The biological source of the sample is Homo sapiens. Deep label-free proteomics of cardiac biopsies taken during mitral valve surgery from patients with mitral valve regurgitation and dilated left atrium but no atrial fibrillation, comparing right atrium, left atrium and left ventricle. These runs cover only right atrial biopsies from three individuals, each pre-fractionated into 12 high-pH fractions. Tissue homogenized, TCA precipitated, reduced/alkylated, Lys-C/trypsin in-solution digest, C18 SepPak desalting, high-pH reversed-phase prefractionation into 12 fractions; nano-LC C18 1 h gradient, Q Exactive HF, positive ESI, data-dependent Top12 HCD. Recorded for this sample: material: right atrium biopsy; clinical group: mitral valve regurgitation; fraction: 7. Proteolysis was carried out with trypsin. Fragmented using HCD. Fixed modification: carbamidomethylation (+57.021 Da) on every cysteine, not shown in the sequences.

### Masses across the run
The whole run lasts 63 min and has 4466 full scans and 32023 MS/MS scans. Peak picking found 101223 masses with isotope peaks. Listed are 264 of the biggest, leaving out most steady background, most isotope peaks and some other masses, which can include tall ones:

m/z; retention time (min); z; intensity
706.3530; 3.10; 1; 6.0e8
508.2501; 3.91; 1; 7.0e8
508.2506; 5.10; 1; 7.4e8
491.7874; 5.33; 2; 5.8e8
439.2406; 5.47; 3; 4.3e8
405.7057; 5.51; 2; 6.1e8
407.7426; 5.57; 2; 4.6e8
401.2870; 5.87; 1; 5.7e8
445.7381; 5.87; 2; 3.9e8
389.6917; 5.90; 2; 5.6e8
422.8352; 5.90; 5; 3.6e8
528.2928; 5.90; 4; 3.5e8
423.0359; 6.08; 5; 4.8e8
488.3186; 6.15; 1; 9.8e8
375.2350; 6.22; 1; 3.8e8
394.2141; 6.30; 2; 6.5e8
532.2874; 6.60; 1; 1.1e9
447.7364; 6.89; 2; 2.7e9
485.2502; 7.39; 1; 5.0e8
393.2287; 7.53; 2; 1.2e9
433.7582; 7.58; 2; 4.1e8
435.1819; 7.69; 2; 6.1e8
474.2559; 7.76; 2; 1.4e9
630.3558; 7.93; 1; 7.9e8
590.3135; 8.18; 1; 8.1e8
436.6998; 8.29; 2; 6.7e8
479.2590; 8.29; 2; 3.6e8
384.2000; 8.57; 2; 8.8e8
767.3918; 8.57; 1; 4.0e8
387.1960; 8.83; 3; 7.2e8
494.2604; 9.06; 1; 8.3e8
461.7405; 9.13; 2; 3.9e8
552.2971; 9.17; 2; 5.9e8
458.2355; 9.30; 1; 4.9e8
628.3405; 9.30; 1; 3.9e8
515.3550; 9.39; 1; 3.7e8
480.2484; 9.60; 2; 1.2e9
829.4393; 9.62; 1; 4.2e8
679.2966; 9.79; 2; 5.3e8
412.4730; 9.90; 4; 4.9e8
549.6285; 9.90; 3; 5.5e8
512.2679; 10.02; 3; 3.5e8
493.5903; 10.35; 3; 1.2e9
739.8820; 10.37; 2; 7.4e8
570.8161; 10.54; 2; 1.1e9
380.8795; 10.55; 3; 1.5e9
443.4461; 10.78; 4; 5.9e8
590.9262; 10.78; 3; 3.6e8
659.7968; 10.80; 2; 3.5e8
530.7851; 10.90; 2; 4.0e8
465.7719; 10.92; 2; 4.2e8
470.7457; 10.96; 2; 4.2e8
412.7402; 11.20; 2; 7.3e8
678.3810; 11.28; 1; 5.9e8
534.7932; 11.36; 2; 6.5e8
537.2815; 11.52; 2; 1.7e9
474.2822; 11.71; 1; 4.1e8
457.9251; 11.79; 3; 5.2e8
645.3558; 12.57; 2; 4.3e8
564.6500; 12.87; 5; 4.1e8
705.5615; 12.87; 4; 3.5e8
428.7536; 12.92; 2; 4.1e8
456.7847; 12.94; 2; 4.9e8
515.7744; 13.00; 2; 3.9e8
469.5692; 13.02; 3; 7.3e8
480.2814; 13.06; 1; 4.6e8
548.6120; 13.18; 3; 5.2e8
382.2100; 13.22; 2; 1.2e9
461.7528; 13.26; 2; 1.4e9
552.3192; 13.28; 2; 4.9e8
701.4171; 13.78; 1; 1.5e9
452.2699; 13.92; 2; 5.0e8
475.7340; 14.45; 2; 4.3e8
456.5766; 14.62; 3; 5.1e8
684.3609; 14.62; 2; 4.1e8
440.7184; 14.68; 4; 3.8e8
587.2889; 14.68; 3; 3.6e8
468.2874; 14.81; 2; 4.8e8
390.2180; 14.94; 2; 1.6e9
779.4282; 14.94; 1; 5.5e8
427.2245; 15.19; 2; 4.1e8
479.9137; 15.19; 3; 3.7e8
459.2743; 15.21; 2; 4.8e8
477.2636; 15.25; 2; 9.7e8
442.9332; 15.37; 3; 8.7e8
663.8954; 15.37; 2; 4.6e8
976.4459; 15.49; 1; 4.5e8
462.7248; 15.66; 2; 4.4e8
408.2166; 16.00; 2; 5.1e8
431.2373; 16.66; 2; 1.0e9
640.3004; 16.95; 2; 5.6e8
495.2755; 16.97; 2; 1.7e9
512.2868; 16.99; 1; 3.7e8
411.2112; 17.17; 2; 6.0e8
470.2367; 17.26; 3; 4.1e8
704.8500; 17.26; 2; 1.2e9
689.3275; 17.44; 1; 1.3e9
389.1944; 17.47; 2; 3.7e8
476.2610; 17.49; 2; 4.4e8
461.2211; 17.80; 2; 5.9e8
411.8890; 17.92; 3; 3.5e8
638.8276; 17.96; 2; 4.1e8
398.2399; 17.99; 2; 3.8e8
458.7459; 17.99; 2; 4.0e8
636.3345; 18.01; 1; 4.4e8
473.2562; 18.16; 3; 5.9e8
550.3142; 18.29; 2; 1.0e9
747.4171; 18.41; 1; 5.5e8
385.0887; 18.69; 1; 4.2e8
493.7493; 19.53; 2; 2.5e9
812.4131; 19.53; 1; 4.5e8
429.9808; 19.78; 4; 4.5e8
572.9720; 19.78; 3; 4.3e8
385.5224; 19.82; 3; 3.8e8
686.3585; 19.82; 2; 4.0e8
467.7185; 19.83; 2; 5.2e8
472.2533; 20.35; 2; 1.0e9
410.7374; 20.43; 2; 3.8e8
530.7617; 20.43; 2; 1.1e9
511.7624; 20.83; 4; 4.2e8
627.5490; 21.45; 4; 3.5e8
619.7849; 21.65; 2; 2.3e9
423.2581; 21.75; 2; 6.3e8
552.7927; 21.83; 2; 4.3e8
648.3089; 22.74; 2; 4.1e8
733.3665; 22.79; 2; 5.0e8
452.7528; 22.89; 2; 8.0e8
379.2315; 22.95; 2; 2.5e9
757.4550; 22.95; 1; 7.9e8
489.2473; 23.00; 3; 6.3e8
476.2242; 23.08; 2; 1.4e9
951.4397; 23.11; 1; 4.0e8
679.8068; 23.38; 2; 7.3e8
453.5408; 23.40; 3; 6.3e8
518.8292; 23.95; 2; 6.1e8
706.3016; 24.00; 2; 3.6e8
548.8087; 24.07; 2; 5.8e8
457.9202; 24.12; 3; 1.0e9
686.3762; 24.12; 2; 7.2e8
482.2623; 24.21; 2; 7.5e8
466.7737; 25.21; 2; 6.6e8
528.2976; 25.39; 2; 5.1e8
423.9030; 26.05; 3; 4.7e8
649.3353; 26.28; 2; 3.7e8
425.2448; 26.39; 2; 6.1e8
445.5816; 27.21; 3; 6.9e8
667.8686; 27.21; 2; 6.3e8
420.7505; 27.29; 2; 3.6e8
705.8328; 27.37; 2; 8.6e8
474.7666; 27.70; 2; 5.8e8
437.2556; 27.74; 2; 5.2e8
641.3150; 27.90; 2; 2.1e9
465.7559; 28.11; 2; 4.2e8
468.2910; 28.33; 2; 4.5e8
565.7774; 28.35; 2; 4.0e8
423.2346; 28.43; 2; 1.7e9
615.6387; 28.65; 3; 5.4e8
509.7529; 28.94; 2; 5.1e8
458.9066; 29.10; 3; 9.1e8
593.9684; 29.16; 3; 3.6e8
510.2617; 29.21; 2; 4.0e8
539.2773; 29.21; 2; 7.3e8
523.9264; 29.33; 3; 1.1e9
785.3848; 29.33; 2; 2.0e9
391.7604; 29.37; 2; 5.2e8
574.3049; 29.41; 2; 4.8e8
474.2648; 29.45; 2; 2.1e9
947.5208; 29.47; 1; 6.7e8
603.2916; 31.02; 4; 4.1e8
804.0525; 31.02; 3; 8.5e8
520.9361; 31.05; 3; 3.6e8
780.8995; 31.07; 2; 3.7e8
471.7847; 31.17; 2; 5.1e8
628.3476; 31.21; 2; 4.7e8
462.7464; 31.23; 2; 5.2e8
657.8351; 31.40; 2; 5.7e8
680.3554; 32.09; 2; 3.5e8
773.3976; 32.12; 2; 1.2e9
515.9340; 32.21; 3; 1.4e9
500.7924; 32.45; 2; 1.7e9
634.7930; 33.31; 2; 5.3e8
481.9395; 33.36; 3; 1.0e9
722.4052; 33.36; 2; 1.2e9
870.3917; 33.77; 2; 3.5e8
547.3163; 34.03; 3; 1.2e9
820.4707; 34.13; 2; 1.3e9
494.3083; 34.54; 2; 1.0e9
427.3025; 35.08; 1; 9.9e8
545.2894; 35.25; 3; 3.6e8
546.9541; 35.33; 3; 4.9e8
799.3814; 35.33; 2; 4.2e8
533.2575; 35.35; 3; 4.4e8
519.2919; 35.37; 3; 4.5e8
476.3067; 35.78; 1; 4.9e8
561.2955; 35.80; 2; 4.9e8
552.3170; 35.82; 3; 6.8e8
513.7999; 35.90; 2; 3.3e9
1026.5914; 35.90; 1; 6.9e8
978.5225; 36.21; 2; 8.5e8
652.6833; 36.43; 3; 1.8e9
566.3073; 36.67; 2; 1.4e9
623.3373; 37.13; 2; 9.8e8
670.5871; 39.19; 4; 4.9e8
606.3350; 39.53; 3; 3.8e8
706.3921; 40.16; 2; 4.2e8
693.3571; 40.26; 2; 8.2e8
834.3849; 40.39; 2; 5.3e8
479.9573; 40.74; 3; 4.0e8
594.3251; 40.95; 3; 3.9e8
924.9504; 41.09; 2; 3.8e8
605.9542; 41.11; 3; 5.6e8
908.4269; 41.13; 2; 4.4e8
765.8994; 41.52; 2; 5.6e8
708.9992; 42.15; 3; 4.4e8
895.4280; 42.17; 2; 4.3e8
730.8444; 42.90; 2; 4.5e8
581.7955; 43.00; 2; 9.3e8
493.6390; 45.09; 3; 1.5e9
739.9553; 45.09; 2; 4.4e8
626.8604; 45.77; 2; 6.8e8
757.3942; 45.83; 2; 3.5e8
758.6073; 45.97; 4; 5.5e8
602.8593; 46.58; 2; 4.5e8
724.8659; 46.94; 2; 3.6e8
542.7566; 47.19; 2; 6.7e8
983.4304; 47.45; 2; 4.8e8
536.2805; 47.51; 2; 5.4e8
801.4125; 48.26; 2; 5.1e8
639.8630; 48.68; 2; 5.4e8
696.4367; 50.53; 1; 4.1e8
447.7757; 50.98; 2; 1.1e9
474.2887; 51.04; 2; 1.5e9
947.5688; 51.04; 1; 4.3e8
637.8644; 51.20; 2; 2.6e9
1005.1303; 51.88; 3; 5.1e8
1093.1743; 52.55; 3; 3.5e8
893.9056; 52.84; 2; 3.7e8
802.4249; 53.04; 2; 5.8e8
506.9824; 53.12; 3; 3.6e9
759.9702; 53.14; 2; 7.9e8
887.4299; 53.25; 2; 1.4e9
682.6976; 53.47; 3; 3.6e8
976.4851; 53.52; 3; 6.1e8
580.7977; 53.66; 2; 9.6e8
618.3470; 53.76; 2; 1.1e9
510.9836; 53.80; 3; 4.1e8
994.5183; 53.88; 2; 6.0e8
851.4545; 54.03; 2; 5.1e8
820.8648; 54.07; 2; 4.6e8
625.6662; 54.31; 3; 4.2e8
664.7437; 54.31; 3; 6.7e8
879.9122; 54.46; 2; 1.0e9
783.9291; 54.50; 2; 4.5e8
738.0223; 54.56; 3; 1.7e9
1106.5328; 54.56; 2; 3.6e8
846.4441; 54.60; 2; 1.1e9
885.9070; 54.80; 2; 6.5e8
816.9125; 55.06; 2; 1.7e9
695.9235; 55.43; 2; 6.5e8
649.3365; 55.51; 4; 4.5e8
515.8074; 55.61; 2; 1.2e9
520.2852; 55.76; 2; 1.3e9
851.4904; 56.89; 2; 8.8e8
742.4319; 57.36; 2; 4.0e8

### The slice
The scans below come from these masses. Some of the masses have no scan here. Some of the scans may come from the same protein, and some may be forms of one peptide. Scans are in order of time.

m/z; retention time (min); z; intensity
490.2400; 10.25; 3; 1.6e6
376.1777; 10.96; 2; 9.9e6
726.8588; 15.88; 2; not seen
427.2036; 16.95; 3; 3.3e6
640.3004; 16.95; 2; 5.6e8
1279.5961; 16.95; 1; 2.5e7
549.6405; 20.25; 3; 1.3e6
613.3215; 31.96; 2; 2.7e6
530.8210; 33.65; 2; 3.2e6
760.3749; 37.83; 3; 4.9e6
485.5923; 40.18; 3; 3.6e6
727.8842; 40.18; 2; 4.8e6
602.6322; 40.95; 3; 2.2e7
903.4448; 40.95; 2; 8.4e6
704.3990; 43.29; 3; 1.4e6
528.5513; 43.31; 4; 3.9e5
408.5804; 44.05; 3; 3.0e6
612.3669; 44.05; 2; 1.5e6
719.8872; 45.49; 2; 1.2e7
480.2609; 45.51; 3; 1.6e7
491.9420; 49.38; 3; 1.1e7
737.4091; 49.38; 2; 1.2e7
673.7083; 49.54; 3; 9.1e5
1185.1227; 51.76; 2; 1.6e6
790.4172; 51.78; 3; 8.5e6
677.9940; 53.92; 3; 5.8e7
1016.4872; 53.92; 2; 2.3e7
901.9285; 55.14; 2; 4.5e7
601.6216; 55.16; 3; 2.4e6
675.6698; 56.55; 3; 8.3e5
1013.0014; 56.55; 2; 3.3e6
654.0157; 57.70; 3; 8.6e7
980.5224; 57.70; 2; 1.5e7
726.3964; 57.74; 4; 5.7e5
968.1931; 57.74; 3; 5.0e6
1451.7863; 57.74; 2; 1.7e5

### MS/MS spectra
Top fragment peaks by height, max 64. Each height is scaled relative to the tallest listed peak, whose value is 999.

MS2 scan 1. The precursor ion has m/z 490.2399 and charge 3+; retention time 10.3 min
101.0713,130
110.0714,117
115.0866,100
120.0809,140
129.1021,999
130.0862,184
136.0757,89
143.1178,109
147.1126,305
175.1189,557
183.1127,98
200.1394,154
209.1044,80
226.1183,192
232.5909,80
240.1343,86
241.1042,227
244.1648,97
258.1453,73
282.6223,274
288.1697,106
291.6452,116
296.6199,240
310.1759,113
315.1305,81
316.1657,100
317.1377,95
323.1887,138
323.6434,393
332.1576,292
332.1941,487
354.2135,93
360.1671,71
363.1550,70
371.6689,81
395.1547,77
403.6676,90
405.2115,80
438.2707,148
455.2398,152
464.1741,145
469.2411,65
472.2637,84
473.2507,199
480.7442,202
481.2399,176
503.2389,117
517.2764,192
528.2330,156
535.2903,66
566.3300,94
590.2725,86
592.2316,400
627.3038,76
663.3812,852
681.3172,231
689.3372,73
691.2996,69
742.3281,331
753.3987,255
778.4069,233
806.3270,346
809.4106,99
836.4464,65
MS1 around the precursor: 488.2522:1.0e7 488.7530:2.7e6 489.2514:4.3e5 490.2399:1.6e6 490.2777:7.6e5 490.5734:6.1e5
ID: CRM[Oxidation]QVDPQKYK 0.99
What each peak is:
Imm-Q	101.0713
y1-H2O	129.1021
y1-NH3	130.0862
Imm-Y	136.0757
y1	147.1126
b3++	232.5909
b4++	296.6199
y2	310.1759
b2	317.1377
y5++	332.1941
int(PQK)	354.2135
b6-NH3++	395.1547
b6++	403.6676
y3	438.2707
b3	464.1741
int(DPQK)	469.2411
int(PQKY)	517.2764
b4-CH4SO	528.2330
y4	566.3300
b4	592.2316
b5-CH4SO	627.3038
y5	663.3812
b5	691.2996
b6-CH4SO	742.3281
y6	778.4069
b6	806.3270

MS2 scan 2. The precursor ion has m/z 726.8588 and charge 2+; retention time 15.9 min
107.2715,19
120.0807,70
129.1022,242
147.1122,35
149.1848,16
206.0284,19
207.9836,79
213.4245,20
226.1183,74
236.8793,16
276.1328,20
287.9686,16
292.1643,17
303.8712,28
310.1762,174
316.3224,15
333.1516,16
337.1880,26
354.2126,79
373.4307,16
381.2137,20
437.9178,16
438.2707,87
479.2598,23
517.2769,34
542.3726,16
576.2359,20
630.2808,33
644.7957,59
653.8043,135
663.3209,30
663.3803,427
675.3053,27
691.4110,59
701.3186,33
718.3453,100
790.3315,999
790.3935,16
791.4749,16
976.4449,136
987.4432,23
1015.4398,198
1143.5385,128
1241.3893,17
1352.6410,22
Compared with scan 1, the neutral mass is about 15.99 Da lighter. Recurring here: that scan's y1, y2, y3 and y5. Shifted by that mass: that scan's b4 to 576.2359, b5 to 675.3053, b6 to 790.3315.
ID: CRMQVDPQKYK 0.99
What each peak is:
y1-H2O	129.1022
y1	147.1122
int(PQ)	226.1183
y2-H2O	292.1643
y2	310.1762
int(PQK)	354.2126
y3	438.2707
int(PQKY)	517.2769
b4	576.2359
b10-H2O++	644.7957
b10++	653.8043
y5	663.3803
b5	675.3053
parent-NH3++	718.3453
b6	790.3315
a8	987.4432
b8	1015.4398
b9	1143.5385

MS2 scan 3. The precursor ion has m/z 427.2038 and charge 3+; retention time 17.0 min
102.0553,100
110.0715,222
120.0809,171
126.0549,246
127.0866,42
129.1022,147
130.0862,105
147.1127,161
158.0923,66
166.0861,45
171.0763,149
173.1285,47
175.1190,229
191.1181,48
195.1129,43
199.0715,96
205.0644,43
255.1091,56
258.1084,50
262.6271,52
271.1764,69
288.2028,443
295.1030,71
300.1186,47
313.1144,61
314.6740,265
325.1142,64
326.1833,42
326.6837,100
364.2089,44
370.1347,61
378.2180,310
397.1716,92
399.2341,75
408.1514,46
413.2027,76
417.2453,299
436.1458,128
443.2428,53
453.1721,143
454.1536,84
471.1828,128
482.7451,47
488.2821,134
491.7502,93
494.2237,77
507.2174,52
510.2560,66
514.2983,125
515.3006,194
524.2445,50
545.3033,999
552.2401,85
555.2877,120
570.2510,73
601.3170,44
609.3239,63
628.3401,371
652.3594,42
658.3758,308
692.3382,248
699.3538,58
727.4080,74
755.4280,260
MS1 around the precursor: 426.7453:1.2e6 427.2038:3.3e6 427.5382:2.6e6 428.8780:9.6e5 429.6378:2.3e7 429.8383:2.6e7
ID: ESNGTVM[Oxidation]GAELR 0.99
What each peak is:
a1	102.0553
y1-NH3	158.0923
y1	175.1190
b2-H2O	199.0715
int(GAE)	258.1084
y2-NH3	271.1764
y2	288.2028
b3-H2O	313.1144
b4-H2O	370.1347
y3-H2O	399.2341
y3	417.2453
b5-H2O	471.1828
y4	488.2821
y5	545.3033
b6-H2O	570.2510
y6-CH4SO	628.3401
y6	692.3382
y7-CH4SO	727.4080

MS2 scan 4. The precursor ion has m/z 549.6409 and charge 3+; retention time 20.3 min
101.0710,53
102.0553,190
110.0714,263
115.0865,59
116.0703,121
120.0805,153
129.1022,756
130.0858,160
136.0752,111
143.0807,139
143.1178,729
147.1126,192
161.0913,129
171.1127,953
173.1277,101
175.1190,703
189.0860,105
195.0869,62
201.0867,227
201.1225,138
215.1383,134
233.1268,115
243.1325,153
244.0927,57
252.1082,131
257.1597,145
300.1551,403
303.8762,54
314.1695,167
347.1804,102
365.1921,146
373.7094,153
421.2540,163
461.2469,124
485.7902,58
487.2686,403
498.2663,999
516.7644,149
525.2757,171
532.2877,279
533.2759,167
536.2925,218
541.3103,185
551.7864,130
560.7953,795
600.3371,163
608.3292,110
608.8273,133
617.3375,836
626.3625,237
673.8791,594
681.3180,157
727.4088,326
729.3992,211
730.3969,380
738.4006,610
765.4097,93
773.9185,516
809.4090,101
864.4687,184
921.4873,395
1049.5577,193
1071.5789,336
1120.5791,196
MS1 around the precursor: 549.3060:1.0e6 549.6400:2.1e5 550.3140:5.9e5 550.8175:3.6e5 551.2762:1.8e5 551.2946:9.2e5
ID: VAELLAQGHTKPPER picked at isotope +1 0.99
What each peak is:
Imm-Q	101.0710
Imm-E	102.0553
Imm-H	110.0714
a2	143.1178
b2	171.1127
y1	175.1190
int(GH)	195.0869
int(AE)	201.0867
int(EL-CO)	215.1383
int(EL)	243.1325
b3	300.1551
int(AEL)	314.1695
y8++	461.2469
y4	498.2663
y9-NH3++	516.7644
y9++	525.2757
y10-H2O++	551.7864
y10++	560.7953
y11-H2O++	608.3292
y11-NH3++	608.8273
y11++	617.3375
y5	626.3625
y12++	673.8791
y6	727.4088
y13-H2O++	729.3992
y13++	738.4006
b8-NH3	765.4097
y14++	773.9185
y7	864.4687
y8	921.4873
y10	1120.5791

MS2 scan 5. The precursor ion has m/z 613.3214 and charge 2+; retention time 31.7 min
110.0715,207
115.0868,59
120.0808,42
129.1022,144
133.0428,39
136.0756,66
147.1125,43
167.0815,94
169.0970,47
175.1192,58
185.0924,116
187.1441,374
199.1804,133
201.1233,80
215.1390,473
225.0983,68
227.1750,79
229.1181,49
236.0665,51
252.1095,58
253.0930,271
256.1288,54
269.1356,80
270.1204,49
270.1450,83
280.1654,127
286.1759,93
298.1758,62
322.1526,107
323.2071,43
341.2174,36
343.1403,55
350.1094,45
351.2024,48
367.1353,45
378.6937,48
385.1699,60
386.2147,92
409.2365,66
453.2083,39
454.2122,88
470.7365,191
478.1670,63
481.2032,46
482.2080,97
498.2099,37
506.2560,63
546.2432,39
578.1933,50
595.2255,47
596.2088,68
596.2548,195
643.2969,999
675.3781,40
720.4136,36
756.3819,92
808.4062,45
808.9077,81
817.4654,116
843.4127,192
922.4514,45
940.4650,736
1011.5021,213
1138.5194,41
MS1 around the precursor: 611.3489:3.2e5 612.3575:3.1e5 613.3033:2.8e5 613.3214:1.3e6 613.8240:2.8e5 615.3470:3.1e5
ID: TLAPSLPCPGGR 0.99
What each peak is:
Imm-C(cam)	133.0428
int(PS-H2O)	167.0815
int(AP)	169.0970
y1	175.1192
int(PS)	185.0924
a2	187.1441
int(SL)	201.1233
b2	215.1390
int(APS)	256.1288
int(PSL-H2O)	280.1654
b3	286.1759
int(PSL)	298.1758
y6++	322.1526
y7++	378.6937
y4	386.2147
y9++	470.7365
y10++	506.2560
y5	546.2432
y6	643.2969
y7	756.3819
y8	843.4127
y9-H2O	922.4514
y9	940.4650
y10	1011.5021

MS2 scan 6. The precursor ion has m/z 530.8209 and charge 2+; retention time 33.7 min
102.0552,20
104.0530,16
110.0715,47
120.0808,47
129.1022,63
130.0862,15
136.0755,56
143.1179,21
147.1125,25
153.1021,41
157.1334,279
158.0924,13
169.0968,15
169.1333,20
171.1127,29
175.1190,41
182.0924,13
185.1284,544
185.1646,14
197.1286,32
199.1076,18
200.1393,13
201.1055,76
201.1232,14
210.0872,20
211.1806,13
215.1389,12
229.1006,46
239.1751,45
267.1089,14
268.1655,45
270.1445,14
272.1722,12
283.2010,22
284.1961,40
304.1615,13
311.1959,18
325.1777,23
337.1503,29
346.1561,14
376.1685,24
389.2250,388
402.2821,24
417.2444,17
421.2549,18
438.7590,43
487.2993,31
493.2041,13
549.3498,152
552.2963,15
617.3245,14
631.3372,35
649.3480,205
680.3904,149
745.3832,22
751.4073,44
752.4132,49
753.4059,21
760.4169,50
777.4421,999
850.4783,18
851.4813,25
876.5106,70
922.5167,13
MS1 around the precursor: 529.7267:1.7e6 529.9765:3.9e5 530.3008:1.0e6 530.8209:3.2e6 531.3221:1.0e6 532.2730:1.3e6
ID: ALVPMFVRK 0.99
What each peak is:
Imm-M	104.0530
Imm-F	120.0808
y1-H2O	129.1022
y1-NH3	130.0862
y1	147.1125
a2	157.1334
int(VP-CO)	169.1333
b2	185.1284
int(VP)	197.1286
int(PM-CO)	201.1055
int(PM)	229.1006
b3	284.1961
int(PMF)	376.1685
y6++	389.2250
y3	402.2821
y7++	438.7590
y4	549.3498
int(PMFVR)	631.3372
y5	680.3904
y6-NH3	760.4169
y6	777.4421
y7	876.5106
Apparently also in the isolation window: TPALVNAAVTYSKPR/3 at m/z 529.97, with y1 175.1190, b2 199.1076, b3 270.1445, y2 272.1722, y4 487.2993, y6 751.4073, y7 850.4783

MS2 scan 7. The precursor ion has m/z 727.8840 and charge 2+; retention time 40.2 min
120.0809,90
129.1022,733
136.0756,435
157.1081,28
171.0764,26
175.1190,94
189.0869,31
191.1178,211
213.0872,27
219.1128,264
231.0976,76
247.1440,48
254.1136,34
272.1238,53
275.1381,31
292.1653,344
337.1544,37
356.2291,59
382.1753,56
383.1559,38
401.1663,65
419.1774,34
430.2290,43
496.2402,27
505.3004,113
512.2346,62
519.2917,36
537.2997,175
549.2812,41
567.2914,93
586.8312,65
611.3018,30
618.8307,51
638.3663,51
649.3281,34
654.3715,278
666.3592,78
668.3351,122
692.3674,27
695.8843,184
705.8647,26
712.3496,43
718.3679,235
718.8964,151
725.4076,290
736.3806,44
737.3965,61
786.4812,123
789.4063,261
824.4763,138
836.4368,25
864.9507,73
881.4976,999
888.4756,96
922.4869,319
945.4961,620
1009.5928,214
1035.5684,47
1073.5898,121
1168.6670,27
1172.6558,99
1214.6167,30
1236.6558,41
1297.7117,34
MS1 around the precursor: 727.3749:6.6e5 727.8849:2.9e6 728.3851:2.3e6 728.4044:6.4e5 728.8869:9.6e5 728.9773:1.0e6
ID: AFYKGVAPLWM[Oxidation]R 0.99
What each peak is:
Imm-F	120.0809
Imm-Y	136.0756
y1-H2O	157.1081
y1	175.1190
a2	191.1178
b2	219.1128
int(KGVA)	356.2291
b3	382.1753
y9-CH4SO++	505.3004
y9++	537.2997
b5-H2O	549.2812
b5	567.2914
y10-CH4SO++	586.8312
y10++	618.8307
a6	638.3663
b6-NH3	649.3281
y5-CH4SO	654.3715
b6	666.3592
y11++	692.3674
parent-CH4SO++	695.8843
y5	718.3679
y6-CH4SO	725.4076
b7	737.3965
y6	789.4063
y7-CH4SO	824.4763
y8-CH4SO	881.4976
y7	888.4756
y8	945.4961
y9-CH4SO	1009.5928
y9	1073.5898
y10-CH4SO	1172.6558
y10	1236.6558
Apparently also in the isolation window: REAPVDVLTQIGR/2 at m/z 727.41, with b6 668.3351, y7 786.4812, y11 1168.6670, y12 1297.7117

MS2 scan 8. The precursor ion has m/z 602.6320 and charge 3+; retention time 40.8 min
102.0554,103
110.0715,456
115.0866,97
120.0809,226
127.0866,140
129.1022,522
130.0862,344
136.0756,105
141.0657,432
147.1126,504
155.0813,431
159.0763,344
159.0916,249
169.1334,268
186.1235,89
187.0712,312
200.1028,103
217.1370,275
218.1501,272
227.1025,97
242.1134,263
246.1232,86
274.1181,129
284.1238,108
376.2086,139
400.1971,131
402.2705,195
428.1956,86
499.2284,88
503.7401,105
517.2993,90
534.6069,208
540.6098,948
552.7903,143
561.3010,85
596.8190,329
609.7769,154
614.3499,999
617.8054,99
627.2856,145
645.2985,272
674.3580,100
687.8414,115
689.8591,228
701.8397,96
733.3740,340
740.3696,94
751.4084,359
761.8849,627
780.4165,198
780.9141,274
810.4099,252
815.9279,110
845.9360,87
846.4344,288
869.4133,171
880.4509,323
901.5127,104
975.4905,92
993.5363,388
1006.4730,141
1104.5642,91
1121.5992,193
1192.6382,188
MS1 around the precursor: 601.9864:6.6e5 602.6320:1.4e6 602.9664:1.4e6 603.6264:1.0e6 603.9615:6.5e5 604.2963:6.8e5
ID: ADPGSWAQLEHPDALAK 0.99
What each peak is:
Imm-E	102.0554
Imm-H	110.0715
int(PG-CO)	127.0866
y1-H2O	129.1022
y1-NH3	130.0862
y1	147.1126
int(PG)	155.0813
a2	159.0763
Imm-W	159.0916
b2	187.0712
int(AQ)	200.1028
y2	218.1501
int(PGS)	242.1134
int(SW-CO)	246.1232
int(SW)	274.1181
b3	284.1238
y7++	376.2086
y4	402.2705
int(PGSW)	428.1956
int(PGSWA)	499.2284
y5	517.2993
y15+++	540.6098
y10-NH3++	552.7903
y10++	561.3010
y11++	596.8190
y6	614.3499
int(PGSWAQ)	627.2856
b12++	645.2985
y12++	689.8591
y13++	733.3740
y7	751.4084
y14++	761.8849
y15++	810.4099
y8	880.4509
y9	993.5363
y10-NH3	1104.5642
y10	1121.5992
y11	1192.6382

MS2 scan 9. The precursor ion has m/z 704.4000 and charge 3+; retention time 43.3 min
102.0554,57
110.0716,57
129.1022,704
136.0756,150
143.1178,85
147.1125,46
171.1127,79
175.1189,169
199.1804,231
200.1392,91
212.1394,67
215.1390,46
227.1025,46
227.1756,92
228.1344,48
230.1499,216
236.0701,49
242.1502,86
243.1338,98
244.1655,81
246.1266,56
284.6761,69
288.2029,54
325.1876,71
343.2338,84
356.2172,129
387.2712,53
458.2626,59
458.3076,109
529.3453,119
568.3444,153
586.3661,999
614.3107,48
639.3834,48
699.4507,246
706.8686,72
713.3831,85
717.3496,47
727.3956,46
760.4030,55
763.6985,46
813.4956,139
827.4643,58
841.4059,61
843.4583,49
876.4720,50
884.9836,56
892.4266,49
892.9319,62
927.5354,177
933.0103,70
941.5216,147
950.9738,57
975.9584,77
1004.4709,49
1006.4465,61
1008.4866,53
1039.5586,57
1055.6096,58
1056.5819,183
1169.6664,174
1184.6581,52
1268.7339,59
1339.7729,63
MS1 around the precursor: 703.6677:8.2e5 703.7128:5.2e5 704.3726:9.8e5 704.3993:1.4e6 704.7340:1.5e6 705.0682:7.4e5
ID: TKLDGEKAVLENNLGAAVLR 0.99
What each peak is:
Imm-E	102.0554
int(AV-CO)	143.1178
int(AV)	171.1127
y1	175.1189
int(KA)	200.1392
b2-H2O	212.1394
int(LE-CO)	215.1390
int(NL)	228.1344
b2	230.1499
int(LGA)	242.1502
int(LE)	243.1338
y2	288.2029
b3	343.2338
y3	387.2712
b4	458.2626
y4	458.3076
y5	529.3453
y6	586.3661
y7	699.4507
b13++	706.8686
y8	813.4956
y16++	827.4643
b8	843.4583
y17-NH3++	876.4720
y17++	884.9836
y9	927.5354
y18-NH3++	933.0103
y18++	941.5216
y10-NH3	1039.5586
b10	1055.6096
y10	1056.5819
y11	1169.6664
b11	1184.6581
y12	1268.7339
y13	1339.7729

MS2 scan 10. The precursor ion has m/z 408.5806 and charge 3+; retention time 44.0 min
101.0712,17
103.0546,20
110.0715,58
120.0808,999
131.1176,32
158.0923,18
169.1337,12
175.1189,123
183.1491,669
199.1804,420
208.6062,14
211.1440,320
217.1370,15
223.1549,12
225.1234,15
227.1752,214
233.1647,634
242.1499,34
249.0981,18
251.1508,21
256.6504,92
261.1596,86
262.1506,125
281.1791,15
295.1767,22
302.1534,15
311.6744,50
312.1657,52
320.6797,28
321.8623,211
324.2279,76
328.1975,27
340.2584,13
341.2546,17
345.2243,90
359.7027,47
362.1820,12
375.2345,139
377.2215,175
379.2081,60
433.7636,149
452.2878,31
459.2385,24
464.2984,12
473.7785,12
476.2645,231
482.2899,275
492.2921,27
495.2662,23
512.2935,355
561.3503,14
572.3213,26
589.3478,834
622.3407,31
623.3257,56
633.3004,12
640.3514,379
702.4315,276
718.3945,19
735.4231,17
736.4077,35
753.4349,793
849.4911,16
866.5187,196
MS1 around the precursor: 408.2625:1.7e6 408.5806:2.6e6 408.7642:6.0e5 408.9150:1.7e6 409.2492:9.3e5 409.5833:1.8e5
ID: FLPILQHISR 0.99
What each peak is:
Imm-Q	101.0712
Imm-H	110.0715
Imm-F	120.0808
y1-NH3	158.0923
y1	175.1189
int(LP-CO)	183.1491
int(IL-CO)	199.1804
int(LP)	211.1440
int(HI-CO)	223.1549
int(IL)	227.1752
a2	233.1647
int(LQ)	242.1499
int(HI)	251.1508
y4++	256.6504
b2	261.1596
y2	262.1506
y5-H2O++	311.6744
y5-NH3++	312.1657
y5++	320.6797
y8+++	321.8623
int(LPI)	324.2279
y3	375.2345
y6++	377.2215
int(LQH)	379.2081
y7++	433.7636
int(PILQ)	452.2878
y8-NH3++	473.7785
y8++	482.2899
int(ILQH)	492.2921
y4-NH3	495.2662
y4	512.2935
int(PILQH)	589.3478
y5-H2O	622.3407
y5-NH3	623.3257
y5	640.3514
int(PILQHI)	702.4315
y6-H2O	735.4231
y6-NH3	736.4077
y6	753.4349
b7	849.4911
y7	866.5187

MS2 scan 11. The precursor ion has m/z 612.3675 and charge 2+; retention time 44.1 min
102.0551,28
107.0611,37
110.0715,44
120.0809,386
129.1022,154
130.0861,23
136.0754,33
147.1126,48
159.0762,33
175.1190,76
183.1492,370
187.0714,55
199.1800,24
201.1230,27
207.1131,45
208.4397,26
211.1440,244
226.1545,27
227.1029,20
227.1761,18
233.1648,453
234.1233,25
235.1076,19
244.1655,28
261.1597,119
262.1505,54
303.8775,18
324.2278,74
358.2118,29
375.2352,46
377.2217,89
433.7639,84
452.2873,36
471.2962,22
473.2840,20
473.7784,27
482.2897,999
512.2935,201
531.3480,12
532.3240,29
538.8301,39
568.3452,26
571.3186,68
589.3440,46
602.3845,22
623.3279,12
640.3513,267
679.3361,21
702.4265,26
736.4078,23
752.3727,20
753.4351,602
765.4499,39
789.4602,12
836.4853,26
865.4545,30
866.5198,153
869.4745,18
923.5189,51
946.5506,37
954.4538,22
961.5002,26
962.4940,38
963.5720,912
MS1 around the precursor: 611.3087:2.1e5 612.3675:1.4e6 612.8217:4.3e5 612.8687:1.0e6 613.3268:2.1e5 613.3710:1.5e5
The same neutral mass as scan 10, in a different charge state and at about the same time. The peaks in common include scan 10's y3, y4, y5, y6, y6++, y7, y7++ and y8++.
ID: FLPILQHISR 0.99
What each peak is:
Imm-H	110.0715
Imm-F	120.0809
y1	175.1190
int(LP-CO)	183.1492
int(IL-CO)	199.1800
int(IS)	201.1230
int(LP)	211.1440
int(IL)	227.1761
a2	233.1648
b2	261.1597
y2	262.1505
int(LPI)	324.2278
b3	358.2118
y3	375.2352
y6++	377.2217
y7++	433.7639
int(PILQ)	452.2873
b4	471.2962
b8-NH3++	473.2840
y8-NH3++	473.7784
y8++	482.2897
y4	512.2935
y9++	538.8301
int(PILQH)	589.3440
y5-NH3	623.3279
y5	640.3513
int(PILQHI)	702.4265
y6-NH3	736.4078
y6	753.4351
y7	866.5198
y8-NH3	946.5506
y8	963.5720

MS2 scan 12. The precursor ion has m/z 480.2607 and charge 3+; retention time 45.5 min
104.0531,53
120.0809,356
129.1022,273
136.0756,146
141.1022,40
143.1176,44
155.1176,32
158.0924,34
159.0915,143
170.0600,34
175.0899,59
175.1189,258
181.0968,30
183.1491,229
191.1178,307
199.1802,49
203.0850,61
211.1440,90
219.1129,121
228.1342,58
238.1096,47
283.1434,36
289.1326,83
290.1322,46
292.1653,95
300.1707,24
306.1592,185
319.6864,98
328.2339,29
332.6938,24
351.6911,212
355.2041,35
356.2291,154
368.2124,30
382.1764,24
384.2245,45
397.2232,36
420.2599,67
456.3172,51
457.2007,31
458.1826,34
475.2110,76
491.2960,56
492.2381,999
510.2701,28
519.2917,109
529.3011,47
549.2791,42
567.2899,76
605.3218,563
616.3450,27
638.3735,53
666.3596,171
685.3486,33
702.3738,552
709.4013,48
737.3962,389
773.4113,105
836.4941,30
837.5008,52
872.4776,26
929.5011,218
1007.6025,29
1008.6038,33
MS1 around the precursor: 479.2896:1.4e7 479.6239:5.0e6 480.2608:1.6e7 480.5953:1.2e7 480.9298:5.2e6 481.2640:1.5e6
Relative to scan 7, this peptide measures about 15.99 Da lighter. The peaks in common include scan 7's b2, b3, b5, b6, b7 and y1. Shifted by that mass, divided by the ion's charge: scan 7's y5 to 702.3738, y6 to 773.4113, y7 to 872.4776, y8 to 929.5011, y9++ to 529.3011.
ID: AFYKGVAPLWMR 0.99
What each peak is:
Imm-M	104.0531
Imm-F	120.0809
Imm-Y	136.0756
y1-NH3	158.0924
Imm-W	159.0915
y1	175.1189
int(PL-CO)	183.1491
a2	191.1178
int(PL)	211.1440
b2	219.1129
int(GVA)	228.1342
y3-NH3++	238.1096
y2-NH3	289.1326
int(YK)	292.1653
int(LW)	300.1707
y2	306.1592
y5++	351.6911
int(KGVA)	356.2291
b3	382.1764
int(PLW)	397.2232
y3-NH3	475.2110
y3	492.2381
b4	510.2701
y9++	529.3011
b5-H2O	549.2791
b5	567.2899
y4	605.3218
b6	666.3596
y5-NH3	685.3486
y5	702.3738
a7	709.4013
b7	737.3962
y6	773.4113
y7	872.4776
y8	929.5011

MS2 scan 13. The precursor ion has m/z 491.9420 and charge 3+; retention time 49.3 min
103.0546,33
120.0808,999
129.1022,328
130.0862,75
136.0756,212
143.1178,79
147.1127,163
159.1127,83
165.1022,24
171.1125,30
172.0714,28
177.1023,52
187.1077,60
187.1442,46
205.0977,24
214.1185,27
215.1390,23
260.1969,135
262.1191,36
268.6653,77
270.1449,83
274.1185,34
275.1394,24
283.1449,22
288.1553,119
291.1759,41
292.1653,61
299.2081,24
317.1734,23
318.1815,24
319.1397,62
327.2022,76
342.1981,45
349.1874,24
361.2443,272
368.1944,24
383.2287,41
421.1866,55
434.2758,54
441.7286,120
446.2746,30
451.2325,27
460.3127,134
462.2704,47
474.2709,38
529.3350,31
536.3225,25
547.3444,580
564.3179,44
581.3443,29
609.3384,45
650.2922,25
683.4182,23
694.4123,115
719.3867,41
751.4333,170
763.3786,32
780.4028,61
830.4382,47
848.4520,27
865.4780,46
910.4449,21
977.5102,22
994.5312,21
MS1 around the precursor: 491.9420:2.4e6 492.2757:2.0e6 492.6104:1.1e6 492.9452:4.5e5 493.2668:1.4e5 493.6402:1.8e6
ID: YKGIFNGFSVTLK 0.99
What each peak is:
Imm-F	120.0808
y1-H2O	129.1022
y1-NH3	130.0862
Imm-Y	136.0756
int(GI-CO)	143.1178
y1	147.1127
int(SV-CO)	159.1127
int(GI)	171.1125
int(NG)	172.0714
int(GF-CO)	177.1023
int(SV)	187.1077
int(TL-CO)	187.1442
int(GF)	205.0977
int(TL)	215.1390
y2	260.1969
int(FN)	262.1191
int(SVT-H2O)	270.1449
b2-NH3	275.1394
int(SVT)	288.1553
b2	292.1653
int(KGI)	299.2081
int(GIF)	318.1815
int(FNG)	319.1397
b3	349.1874
y3	361.2443
a4	434.2758
int(KGIF)	446.2746
y4	460.3127
b4	462.2704
y5-H2O	529.3350
y5	547.3444
a5	581.3443
b5	609.3384
y6	694.4123
y7	751.4333
b7-NH3	763.3786
b7	780.4028
y8-NH3	848.4520
y8	865.4780
b8-NH3	910.4449
y9-H2O	994.5312

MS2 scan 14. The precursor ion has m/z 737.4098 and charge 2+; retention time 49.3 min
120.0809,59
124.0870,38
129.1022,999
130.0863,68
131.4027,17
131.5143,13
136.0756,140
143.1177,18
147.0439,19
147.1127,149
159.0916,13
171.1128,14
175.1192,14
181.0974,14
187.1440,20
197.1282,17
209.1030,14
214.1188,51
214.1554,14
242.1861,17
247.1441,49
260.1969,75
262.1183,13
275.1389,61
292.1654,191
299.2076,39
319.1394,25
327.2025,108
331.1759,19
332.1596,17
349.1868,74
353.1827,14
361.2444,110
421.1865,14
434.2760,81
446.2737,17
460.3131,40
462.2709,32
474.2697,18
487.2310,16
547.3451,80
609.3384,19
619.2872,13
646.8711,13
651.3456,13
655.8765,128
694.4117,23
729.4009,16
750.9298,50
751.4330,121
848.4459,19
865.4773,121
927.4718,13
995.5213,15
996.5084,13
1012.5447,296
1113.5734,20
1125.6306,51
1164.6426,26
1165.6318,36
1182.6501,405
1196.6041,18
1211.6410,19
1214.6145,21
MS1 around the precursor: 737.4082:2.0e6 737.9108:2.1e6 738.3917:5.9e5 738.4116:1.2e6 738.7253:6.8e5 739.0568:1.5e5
The same neutral mass as scan 13, at another charge and at about the same time. Shared peaks include that scan's y1, y2, y3, y4, y5, y6, y7 and y8.
ID: YKGIFNGFSVTLK 0.99
What each peak is:
Imm-F	120.0809
y1-H2O	129.1022
y1-NH3	130.0863
Imm-Y	136.0756
int(GI-CO)	143.1177
y1	147.1127
int(GI)	171.1128
y2-H2O	242.1861
y2	260.1969
int(FN)	262.1183
b2-NH3	275.1389
b2	292.1654
int(KGI)	299.2076
int(FNG)	319.1394
b3-H2O	331.1759
b3-NH3	332.1596
b3	349.1868
y3	361.2444
a4	434.2760
int(KGIF)	446.2737
y4	460.3131
b4	462.2709
y5	547.3451
b5	609.3384
y12-H2O++	646.8711
y12++	655.8765
y6	694.4117
y7	751.4330
y8-NH3	848.4459
y8	865.4773
b8	927.4718
y9-NH3	995.5213
y9	1012.5447
b10	1113.5734
y10	1125.6306
y11-H2O	1164.6426
y11-NH3	1165.6318
y11	1182.6501
b11-H2O	1196.6041
b11	1214.6145

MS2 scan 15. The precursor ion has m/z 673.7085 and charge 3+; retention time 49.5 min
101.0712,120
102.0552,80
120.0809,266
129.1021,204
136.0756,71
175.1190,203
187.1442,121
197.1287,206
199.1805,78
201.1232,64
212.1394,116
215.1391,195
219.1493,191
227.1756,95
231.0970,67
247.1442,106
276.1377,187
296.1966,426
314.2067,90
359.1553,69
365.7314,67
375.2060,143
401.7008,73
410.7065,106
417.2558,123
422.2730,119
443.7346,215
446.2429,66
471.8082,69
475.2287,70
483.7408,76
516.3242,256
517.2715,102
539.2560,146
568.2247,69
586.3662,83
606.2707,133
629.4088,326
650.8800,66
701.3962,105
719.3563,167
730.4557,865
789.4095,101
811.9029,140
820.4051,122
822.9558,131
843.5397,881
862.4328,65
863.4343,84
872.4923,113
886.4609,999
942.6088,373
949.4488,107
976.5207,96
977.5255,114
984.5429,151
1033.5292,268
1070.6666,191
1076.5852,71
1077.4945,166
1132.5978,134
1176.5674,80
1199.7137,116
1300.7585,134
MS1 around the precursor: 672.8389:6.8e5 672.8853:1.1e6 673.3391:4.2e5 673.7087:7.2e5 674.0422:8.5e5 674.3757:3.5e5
ID: M[Oxidation]KVACITEQVLTLVNKR 0.99
What each peak is:
Imm-Q	101.0712
Imm-E	102.0552
y1	175.1190
int(IT-CO)	187.1442
int(IT-H2O)	197.1287
b2-CH4SO	212.1394
int(IT)	215.1391
int(TE)	231.0970
b2	276.1377
int(VLT-H2O)	296.1966
int(VLT)	314.2067
int(TEQ)	359.1553
y6++	365.7314
b3	375.2060
b7-H2O++	401.7008
b7++	410.7065
y3	417.2558
y7++	422.2730
b4	446.2429
y8++	471.8082
b8++	475.2287
y4	516.3242
b9++	539.2560
b5	606.2707
y5	629.4088
y11++	650.8800
b6	719.3563
y6	730.4557
b7	820.4051
y14++	822.9558
y7	843.5397
y15++	872.4923
y8	942.6088
b8	949.4488
y9	1070.6666
b10	1176.5674
y10	1199.7137
y11	1300.7585

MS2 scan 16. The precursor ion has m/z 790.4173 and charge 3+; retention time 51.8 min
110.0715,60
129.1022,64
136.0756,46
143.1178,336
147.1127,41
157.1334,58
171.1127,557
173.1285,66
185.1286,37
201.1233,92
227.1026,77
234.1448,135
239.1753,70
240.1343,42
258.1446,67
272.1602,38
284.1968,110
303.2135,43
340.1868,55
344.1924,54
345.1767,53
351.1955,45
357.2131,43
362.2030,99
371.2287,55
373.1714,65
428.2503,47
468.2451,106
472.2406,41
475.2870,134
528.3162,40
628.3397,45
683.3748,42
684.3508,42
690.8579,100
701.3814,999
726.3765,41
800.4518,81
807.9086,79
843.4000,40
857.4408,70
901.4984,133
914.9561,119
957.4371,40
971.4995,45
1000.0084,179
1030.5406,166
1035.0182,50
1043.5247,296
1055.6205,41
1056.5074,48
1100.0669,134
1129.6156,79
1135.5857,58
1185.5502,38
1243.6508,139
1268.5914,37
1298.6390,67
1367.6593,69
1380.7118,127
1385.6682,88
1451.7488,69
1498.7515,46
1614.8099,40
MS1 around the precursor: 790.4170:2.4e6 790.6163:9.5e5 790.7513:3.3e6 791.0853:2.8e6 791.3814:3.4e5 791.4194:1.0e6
ID: VALSGLDVYAHNVETVPELQSK 0.99
What each peak is:
Imm-H	110.0715
y1-H2O	129.1022
Imm-Y	136.0756
a2	143.1178
y1	147.1127
int(AL-CO)	157.1334
b2	171.1127
int(LS-CO)	173.1285
int(AL)	185.1286
int(LS)	201.1233
int(PE)	227.1026
y2	234.1448
int(LSG-H2O)	240.1343
int(LSG)	258.1446
int(ALS)	272.1602
b3	284.1968
int(PEL)	340.1868
y3-H2O	344.1924
y3-NH3	345.1767
y6++	351.1955
y3	362.2030
b4	371.2287
int(SGLD)	373.1714
b5	428.2503
int(PELQ)	468.2451
y4	475.2870
y6-H2O	683.3748
y6-NH3	684.3508
y12++	690.8579
y6	701.3814
y13++	726.3765
y7	800.4518
y14++	807.9086
y15++	857.4408
y8	901.4984
y16++	914.9561
y17++	971.4995
y18++	1000.0084
y9	1030.5406
y19-NH3++	1035.0182
y19++	1043.5247
y20++	1100.0669
y10	1129.6156
y21++	1135.5857
y11	1243.6508
y12	1380.7118
y13	1451.7488
y14	1614.8099

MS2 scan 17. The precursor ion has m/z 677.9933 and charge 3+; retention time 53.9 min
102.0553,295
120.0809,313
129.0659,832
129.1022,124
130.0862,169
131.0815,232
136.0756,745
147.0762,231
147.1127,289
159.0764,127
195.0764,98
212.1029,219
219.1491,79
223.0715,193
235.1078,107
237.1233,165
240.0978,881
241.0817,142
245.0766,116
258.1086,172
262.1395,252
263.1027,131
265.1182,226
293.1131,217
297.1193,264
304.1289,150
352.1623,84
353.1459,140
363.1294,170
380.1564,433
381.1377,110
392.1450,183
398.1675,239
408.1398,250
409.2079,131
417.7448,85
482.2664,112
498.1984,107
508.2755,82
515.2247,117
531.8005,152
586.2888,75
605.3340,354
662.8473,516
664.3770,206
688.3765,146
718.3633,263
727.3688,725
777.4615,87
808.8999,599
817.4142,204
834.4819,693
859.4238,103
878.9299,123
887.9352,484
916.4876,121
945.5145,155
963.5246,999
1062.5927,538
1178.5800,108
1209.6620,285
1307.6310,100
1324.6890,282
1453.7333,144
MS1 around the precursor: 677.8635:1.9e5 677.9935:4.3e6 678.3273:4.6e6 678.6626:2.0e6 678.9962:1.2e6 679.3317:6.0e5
ID: EQGTYEDFVEGLRVFDK 0.99
What each peak is:
a1	102.0553
Imm-F	120.0809
y1-H2O	129.1022
y1-NH3	130.0862
int(GT-CO)	131.0815
Imm-Y	136.0756
y1	147.1127
int(GT)	159.0764
int(DF-CO)	235.1078
int(TY-CO)	237.1233
b2-H2O	240.0978
b2-NH3	241.0817
int(ED)	245.0766
b2	258.1086
y2	262.1395
int(DF)	263.1027
int(TY)	265.1182
int(YE)	293.1131
b3-H2O	297.1193
int(EDF)	392.1450
b4-H2O	398.1675
int(YED)	408.1398
y3	409.2079
y7++	417.7448
y8++	482.2664
y4	508.2755
y9++	531.8005
y10++	605.3340
y11++	662.8473
y5	664.3770
y12-H2O++	718.3633
y12++	727.3688
y6	777.4615
y13++	808.8999
y7	834.4819
y14++	859.4238
y15-H2O++	878.9299
y15++	887.9352
y8-H2O	945.5145
y8	963.5246
y9	1062.5927
y10	1209.6620
y11	1324.6890
y12	1453.7333

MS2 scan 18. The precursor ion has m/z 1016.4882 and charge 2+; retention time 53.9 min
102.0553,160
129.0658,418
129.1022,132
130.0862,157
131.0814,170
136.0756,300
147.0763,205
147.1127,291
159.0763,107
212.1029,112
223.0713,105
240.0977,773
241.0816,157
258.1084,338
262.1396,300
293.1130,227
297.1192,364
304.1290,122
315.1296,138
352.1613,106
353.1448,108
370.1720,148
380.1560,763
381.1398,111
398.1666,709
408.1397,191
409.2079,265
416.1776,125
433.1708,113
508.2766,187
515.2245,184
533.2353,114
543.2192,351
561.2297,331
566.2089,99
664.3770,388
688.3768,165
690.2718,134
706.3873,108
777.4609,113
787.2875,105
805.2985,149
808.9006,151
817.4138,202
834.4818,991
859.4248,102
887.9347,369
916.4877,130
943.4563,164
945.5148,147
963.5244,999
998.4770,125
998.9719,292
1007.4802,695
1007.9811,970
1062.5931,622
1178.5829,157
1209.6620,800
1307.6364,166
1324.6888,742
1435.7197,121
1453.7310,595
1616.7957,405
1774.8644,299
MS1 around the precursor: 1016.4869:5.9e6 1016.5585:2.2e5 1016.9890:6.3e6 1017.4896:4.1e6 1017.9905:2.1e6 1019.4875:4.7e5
The same neutral mass as scan 17, in a different charge state and at about the same time. The peaks in common include scan 17's y8, y9, y10, y11, y12, y13++, y14++ and y15++.
ID: EQGTYEDFVEGLRVFDK 0.99
What each peak is:
a1	102.0553
y1-H2O	129.1022
y1-NH3	130.0862
int(GT-CO)	131.0814
Imm-Y	136.0756
y1	147.1127
int(GT)	159.0763
b2-H2O	240.0977
b2-NH3	241.0816
b2	258.1084
y2	262.1396
int(YE)	293.1130
b3-H2O	297.1192
b3	315.1296
b4-H2O	398.1666
int(YED)	408.1397
y3	409.2079
b4	416.1776
y4	508.2766
b5-H2O	561.2297
y5	664.3770
b6-H2O	690.2718
y6	777.4609
b7-H2O	805.2985
y13++	808.9006
y7	834.4818
y14++	859.4248
y15++	887.9347
y16-NH3++	943.4563
y8-H2O	945.5148
y8	963.5244
parent-H2O++	1007.4802
parent-NH3++	1007.9811
y9	1062.5931
y10	1209.6620
y11	1324.6888
y12-H2O	1435.7197
y12	1453.7310
y13	1616.7957
y15	1774.8644

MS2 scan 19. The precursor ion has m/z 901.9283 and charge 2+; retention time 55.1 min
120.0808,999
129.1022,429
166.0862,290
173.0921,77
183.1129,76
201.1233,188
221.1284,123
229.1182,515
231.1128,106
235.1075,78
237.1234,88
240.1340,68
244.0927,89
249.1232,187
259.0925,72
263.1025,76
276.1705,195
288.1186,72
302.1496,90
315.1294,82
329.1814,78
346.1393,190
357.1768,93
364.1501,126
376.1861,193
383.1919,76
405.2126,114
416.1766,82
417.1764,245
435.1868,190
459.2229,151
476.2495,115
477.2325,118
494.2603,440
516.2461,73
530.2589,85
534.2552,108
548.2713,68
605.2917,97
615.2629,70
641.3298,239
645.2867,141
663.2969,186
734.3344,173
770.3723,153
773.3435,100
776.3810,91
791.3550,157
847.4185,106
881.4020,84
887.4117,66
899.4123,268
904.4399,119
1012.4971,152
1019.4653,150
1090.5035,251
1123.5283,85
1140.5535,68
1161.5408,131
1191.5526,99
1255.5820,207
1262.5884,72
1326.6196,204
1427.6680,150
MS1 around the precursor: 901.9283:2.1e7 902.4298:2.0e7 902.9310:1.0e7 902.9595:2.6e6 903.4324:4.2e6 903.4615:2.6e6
ID: IDFTADQIEEFKEAF 0.99
What each peak is:
Imm-F	120.0808
y1	166.0862
int(TA)	173.0921
a2	201.1233
int(FT-CO)	221.1284
b2	229.1182
int(FT-H2O)	231.1128
int(DF-CO)	235.1075
y2	237.1234
int(DQ)	244.0927
int(FT)	249.1232
int(EE)	259.0925
int(DF)	263.1025
int(FK)	276.1705
int(TAD)	288.1186
int(ADQ)	315.1294
int(KEA)	329.1814
int(DFT-H2O)	346.1393
int(DQI)	357.1768
int(DFT)	364.1501
b3	376.1861
int(EFK)	405.2126
int(TADQ)	416.1766
int(DFTA)	435.1868
b4-H2O	459.2229
y4-H2O	476.2495
b4	477.2325
y4	494.2603
b5-H2O	530.2589
int(EEFK)	534.2552
b5	548.2713
y5	641.3298
b6-H2O	645.2867
b6	663.2969
y6	770.3723
b7-H2O	773.3435
b7	791.3550
y7-H2O	881.4020
b8-NH3	887.4117
y7	899.4123
b8	904.4399
y8	1012.4971
y9-NH3	1123.5283
y9	1140.5535
y10	1255.5820
y11	1326.6196
y12	1427.6680

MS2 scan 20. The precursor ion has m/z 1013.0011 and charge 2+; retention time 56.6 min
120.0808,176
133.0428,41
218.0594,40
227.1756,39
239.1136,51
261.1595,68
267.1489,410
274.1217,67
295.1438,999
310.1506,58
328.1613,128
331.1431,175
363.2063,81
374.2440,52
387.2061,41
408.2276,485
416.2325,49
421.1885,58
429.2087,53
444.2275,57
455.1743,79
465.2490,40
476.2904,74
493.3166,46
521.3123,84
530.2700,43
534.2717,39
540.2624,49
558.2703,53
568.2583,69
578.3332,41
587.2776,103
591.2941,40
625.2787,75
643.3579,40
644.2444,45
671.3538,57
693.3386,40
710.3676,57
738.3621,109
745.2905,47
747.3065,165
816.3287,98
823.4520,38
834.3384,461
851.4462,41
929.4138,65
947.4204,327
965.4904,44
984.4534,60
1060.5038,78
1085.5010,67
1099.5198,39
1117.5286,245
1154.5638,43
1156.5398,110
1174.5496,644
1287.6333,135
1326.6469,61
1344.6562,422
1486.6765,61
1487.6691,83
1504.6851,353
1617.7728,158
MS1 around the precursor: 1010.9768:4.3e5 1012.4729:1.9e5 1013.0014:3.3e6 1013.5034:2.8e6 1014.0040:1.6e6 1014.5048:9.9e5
ID: FFILCGLGGIISCGTTHTA 0.99
What each peak is:
Imm-F	120.0808
Imm-C(cam)	133.0428
int(CG)	218.0594
int(IL)	227.1756
int(TH)	239.1136
int(FI)	261.1595
a2	267.1489
int(LC)	274.1217
b2	295.1438
y3-H2O	310.1506
y3	328.1613
int(LCG)	331.1431
int(FIL)	374.2440
int(ILC)	387.2061
b3	408.2276
y4	429.2087
int(ILCG)	444.2275
a4	493.3166
b4	521.3123
int(FILC)	534.2717
y6	587.2776
a6	710.3676
b6	738.3621
y7	747.3065
y8-H2O	816.3287
a7	823.4520
y8	834.3384
b7	851.4462
y9-H2O	929.4138
y9	947.4204
b9	965.4904
y10	1060.5038
y11-H2O	1099.5198
y11	1117.5286
y12-H2O	1156.5398
y12	1174.5496
y13	1287.6333
y14-H2O	1326.6469
y14	1344.6562
y15-H2O	1486.6765
y15-H2O M+1	1487.6691
y15	1504.6851
y16	1617.7728

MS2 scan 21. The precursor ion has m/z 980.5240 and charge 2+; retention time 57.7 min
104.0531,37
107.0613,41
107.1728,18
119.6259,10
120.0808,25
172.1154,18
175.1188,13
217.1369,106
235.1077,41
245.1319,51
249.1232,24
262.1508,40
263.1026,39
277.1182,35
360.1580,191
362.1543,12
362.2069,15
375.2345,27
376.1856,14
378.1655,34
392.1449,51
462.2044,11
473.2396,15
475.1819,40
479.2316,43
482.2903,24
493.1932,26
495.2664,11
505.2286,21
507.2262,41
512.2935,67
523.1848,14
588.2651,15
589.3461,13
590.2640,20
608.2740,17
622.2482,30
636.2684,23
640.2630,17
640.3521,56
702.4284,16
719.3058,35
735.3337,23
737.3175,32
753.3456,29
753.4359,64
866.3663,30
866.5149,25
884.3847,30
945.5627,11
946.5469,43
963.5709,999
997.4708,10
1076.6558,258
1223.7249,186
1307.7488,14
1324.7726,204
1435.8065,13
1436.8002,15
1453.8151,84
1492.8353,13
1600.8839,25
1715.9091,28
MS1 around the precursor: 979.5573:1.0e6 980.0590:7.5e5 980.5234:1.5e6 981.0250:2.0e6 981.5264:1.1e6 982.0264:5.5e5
Against scan 11, the neutral mass is about 736.31 Da heavier. Recurring here: scan 11's y2, y3, y4, y5, y6, y7, y8 and y8++. Shifted by that mass: scan 11's b2 to 997.4708 (b8 here).
ID: MLDFETFLPILQHISR 0.99
What each peak is:
Imm-M	104.0531
Imm-F	120.0808
y1	175.1188
a2	217.1369
int(DF-CO)	235.1077
b2	245.1319
int(TF)	249.1232
y2	262.1508
int(DF)	263.1026
int(FE)	277.1182
b3	360.1580
int(TFL)	362.2069
y3	375.2345
int(LDF)	376.1856
int(FET)	378.1655
int(DFE)	392.1449
a4	479.2316
y8++	482.2903
int(DFET)	493.1932
y4-NH3	495.2664
int(LDFE)	505.2286
b4	507.2262
y4	512.2935
int(PILQH)	589.3461
a5	608.2740
b5	636.2684
y5	640.3521
int(PILQHI)	702.4284
b6-H2O	719.3058
b6	737.3175
y6	753.4359
b7-H2O	866.3663
y7	866.5149
b7	884.3847
y8-H2O	945.5627
y8-NH3	946.5469
y8	963.5709
b8	997.4708
y9	1076.6558
y10	1223.7249
y11-NH3	1307.7488
y11	1324.7726
y12-H2O	1435.8065
y12-NH3	1436.8002
y12	1453.8151
y13	1600.8839
y14	1715.9091

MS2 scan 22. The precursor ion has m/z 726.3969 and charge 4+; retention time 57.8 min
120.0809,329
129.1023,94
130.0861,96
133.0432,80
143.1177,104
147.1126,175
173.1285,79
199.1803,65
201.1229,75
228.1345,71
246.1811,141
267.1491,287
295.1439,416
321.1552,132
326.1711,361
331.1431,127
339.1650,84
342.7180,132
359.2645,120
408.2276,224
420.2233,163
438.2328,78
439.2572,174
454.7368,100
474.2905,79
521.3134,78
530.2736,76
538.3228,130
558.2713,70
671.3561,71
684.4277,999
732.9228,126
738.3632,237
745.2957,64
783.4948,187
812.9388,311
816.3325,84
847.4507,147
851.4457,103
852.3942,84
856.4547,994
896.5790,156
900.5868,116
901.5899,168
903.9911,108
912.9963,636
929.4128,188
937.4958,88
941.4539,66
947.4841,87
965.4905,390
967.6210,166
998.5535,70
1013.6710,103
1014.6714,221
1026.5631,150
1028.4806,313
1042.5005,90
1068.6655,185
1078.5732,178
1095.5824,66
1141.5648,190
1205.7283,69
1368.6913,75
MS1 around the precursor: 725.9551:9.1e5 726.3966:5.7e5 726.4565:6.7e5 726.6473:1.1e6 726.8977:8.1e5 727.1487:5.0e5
Against scan 20, the neutral mass is about 877.57 Da heavier. Recurring here: scan 20's b2, b3, b4, b6, b7 and b9. Moved by the same mass: scan 20's y3 to 1205.7283 (y11 here).
ID: FFILCGLGGIISCGTTHTALVPLDLVK 0.99
What each peak is:
Imm-F	120.0809
y1-H2O	129.1023
y1-NH3	130.0861
Imm-C(cam)	133.0432
y1	147.1126
int(IS-CO)	173.1285
int(IS)	201.1229
int(GLG)	228.1345
y2	246.1811
a2	267.1491
b2	295.1439
int(PLD)	326.1711
int(LCG)	331.1431
y6++	342.7180
y3	359.2645
b3	408.2276
int(PLDL)	439.2572
y4	474.2905
b4	521.3134
int(PLDLV)	538.3228
y6	684.4277
y14++	732.9228
b6	738.3632
y7	783.4948
y15++	812.9388
y16-H2O++	847.4507
b7	851.4457
y16++	856.4547
y8	896.5790
y17-H2O++	903.9911
y17++	912.9963
a9	937.4958
b9-H2O	947.4841
b9	965.4905
y9	967.6210
y20++	1026.5631
y10	1068.6655
b10	1078.5732
y11	1205.7283

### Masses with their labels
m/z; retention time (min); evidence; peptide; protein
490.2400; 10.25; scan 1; CRM[Oxidation]QVDPQKYK; SLC25A3
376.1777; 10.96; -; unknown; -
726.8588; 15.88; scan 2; CRMQVDPQKYK; SLC25A3
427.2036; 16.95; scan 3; ESNGTVM[Oxidation]GAELR; MYL4
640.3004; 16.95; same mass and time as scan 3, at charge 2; ESNGTVM[Oxidation]GAELR; MYL4
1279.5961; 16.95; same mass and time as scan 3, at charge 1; ESNGTVM[Oxidation]GAELR; MYL4
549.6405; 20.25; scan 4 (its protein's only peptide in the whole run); VAELLAQGHTKPPER picked at isotope +1; FBXW5 (rests on one peptide)
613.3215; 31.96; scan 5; TLAPSLPCPGGR; ARMCX1
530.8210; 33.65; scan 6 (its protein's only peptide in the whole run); ALVPMFVRK; POR (rests on one peptide)
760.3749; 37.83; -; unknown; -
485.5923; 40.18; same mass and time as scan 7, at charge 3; AFYKGVAPLWM[Oxidation]R; SLC25A3
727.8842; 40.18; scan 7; AFYKGVAPLWM[Oxidation]R; SLC25A3
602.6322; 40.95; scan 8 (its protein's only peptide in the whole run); ADPGSWAQLEHPDALAK; ITGB1BP2 (rests on one peptide)
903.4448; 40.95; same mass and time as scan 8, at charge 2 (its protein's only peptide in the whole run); ADPGSWAQLEHPDALAK; ITGB1BP2 (rests on one peptide)
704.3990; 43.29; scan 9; TKLDGEKAVLENNLGAAVLR; MAT2B
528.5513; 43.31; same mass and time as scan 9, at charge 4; TKLDGEKAVLENNLGAAVLR; MAT2B
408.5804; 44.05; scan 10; FLPILQHISR; MYL4
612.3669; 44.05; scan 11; FLPILQHISR; MYL4
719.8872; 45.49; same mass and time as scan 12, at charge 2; AFYKGVAPLWMR; SLC25A3
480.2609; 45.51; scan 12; AFYKGVAPLWMR; SLC25A3
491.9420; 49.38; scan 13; YKGIFNGFSVTLK; SLC25A3
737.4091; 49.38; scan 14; YKGIFNGFSVTLK; SLC25A3
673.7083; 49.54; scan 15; M[Oxidation]KVACITEQVLTLVNKR; RPN1
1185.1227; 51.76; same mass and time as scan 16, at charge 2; VALSGLDVYAHNVETVPELQSK; LIAS
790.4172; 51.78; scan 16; VALSGLDVYAHNVETVPELQSK; LIAS
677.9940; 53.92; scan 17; EQGTYEDFVEGLRVFDK; MYL4
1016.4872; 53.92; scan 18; EQGTYEDFVEGLRVFDK; MYL4
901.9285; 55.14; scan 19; IDFTADQIEEFKEAF; MYL4
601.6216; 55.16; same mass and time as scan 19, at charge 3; IDFTADQIEEFKEAF; MYL4
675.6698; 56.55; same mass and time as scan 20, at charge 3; FFILCGLGGIISCGTTHTA; SLC25A3
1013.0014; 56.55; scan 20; FFILCGLGGIISCGTTHTA; SLC25A3
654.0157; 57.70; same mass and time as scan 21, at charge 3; MLDFETFLPILQHISR; MYL4
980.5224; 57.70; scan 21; MLDFETFLPILQHISR; MYL4
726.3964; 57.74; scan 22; FFILCGLGGIISCGTTHTALVPLDLVK; SLC25A3
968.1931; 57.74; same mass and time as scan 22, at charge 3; FFILCGLGGIISCGTTHTALVPLDLVK; SLC25A3
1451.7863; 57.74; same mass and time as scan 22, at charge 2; FFILCGLGGIISCGTTHTALVPLDLVK; SLC25A3

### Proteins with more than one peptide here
- Scans 1, 2, 7, 12, 13, 14, 20 and 22: 5 peptides of Solute carrier family 25 member 3 (SLC25A3, Q00325). These scans cover residues 64-112 and 215-226 of its 362 residues.
- Scans 3, 10, 11, 17, 18, 19 and 21: 5 peptides of Myosin light chain 4 (MYL4, P12829). These scans cover residues 46-60, 110-125 and 128-156 of its 197 residues.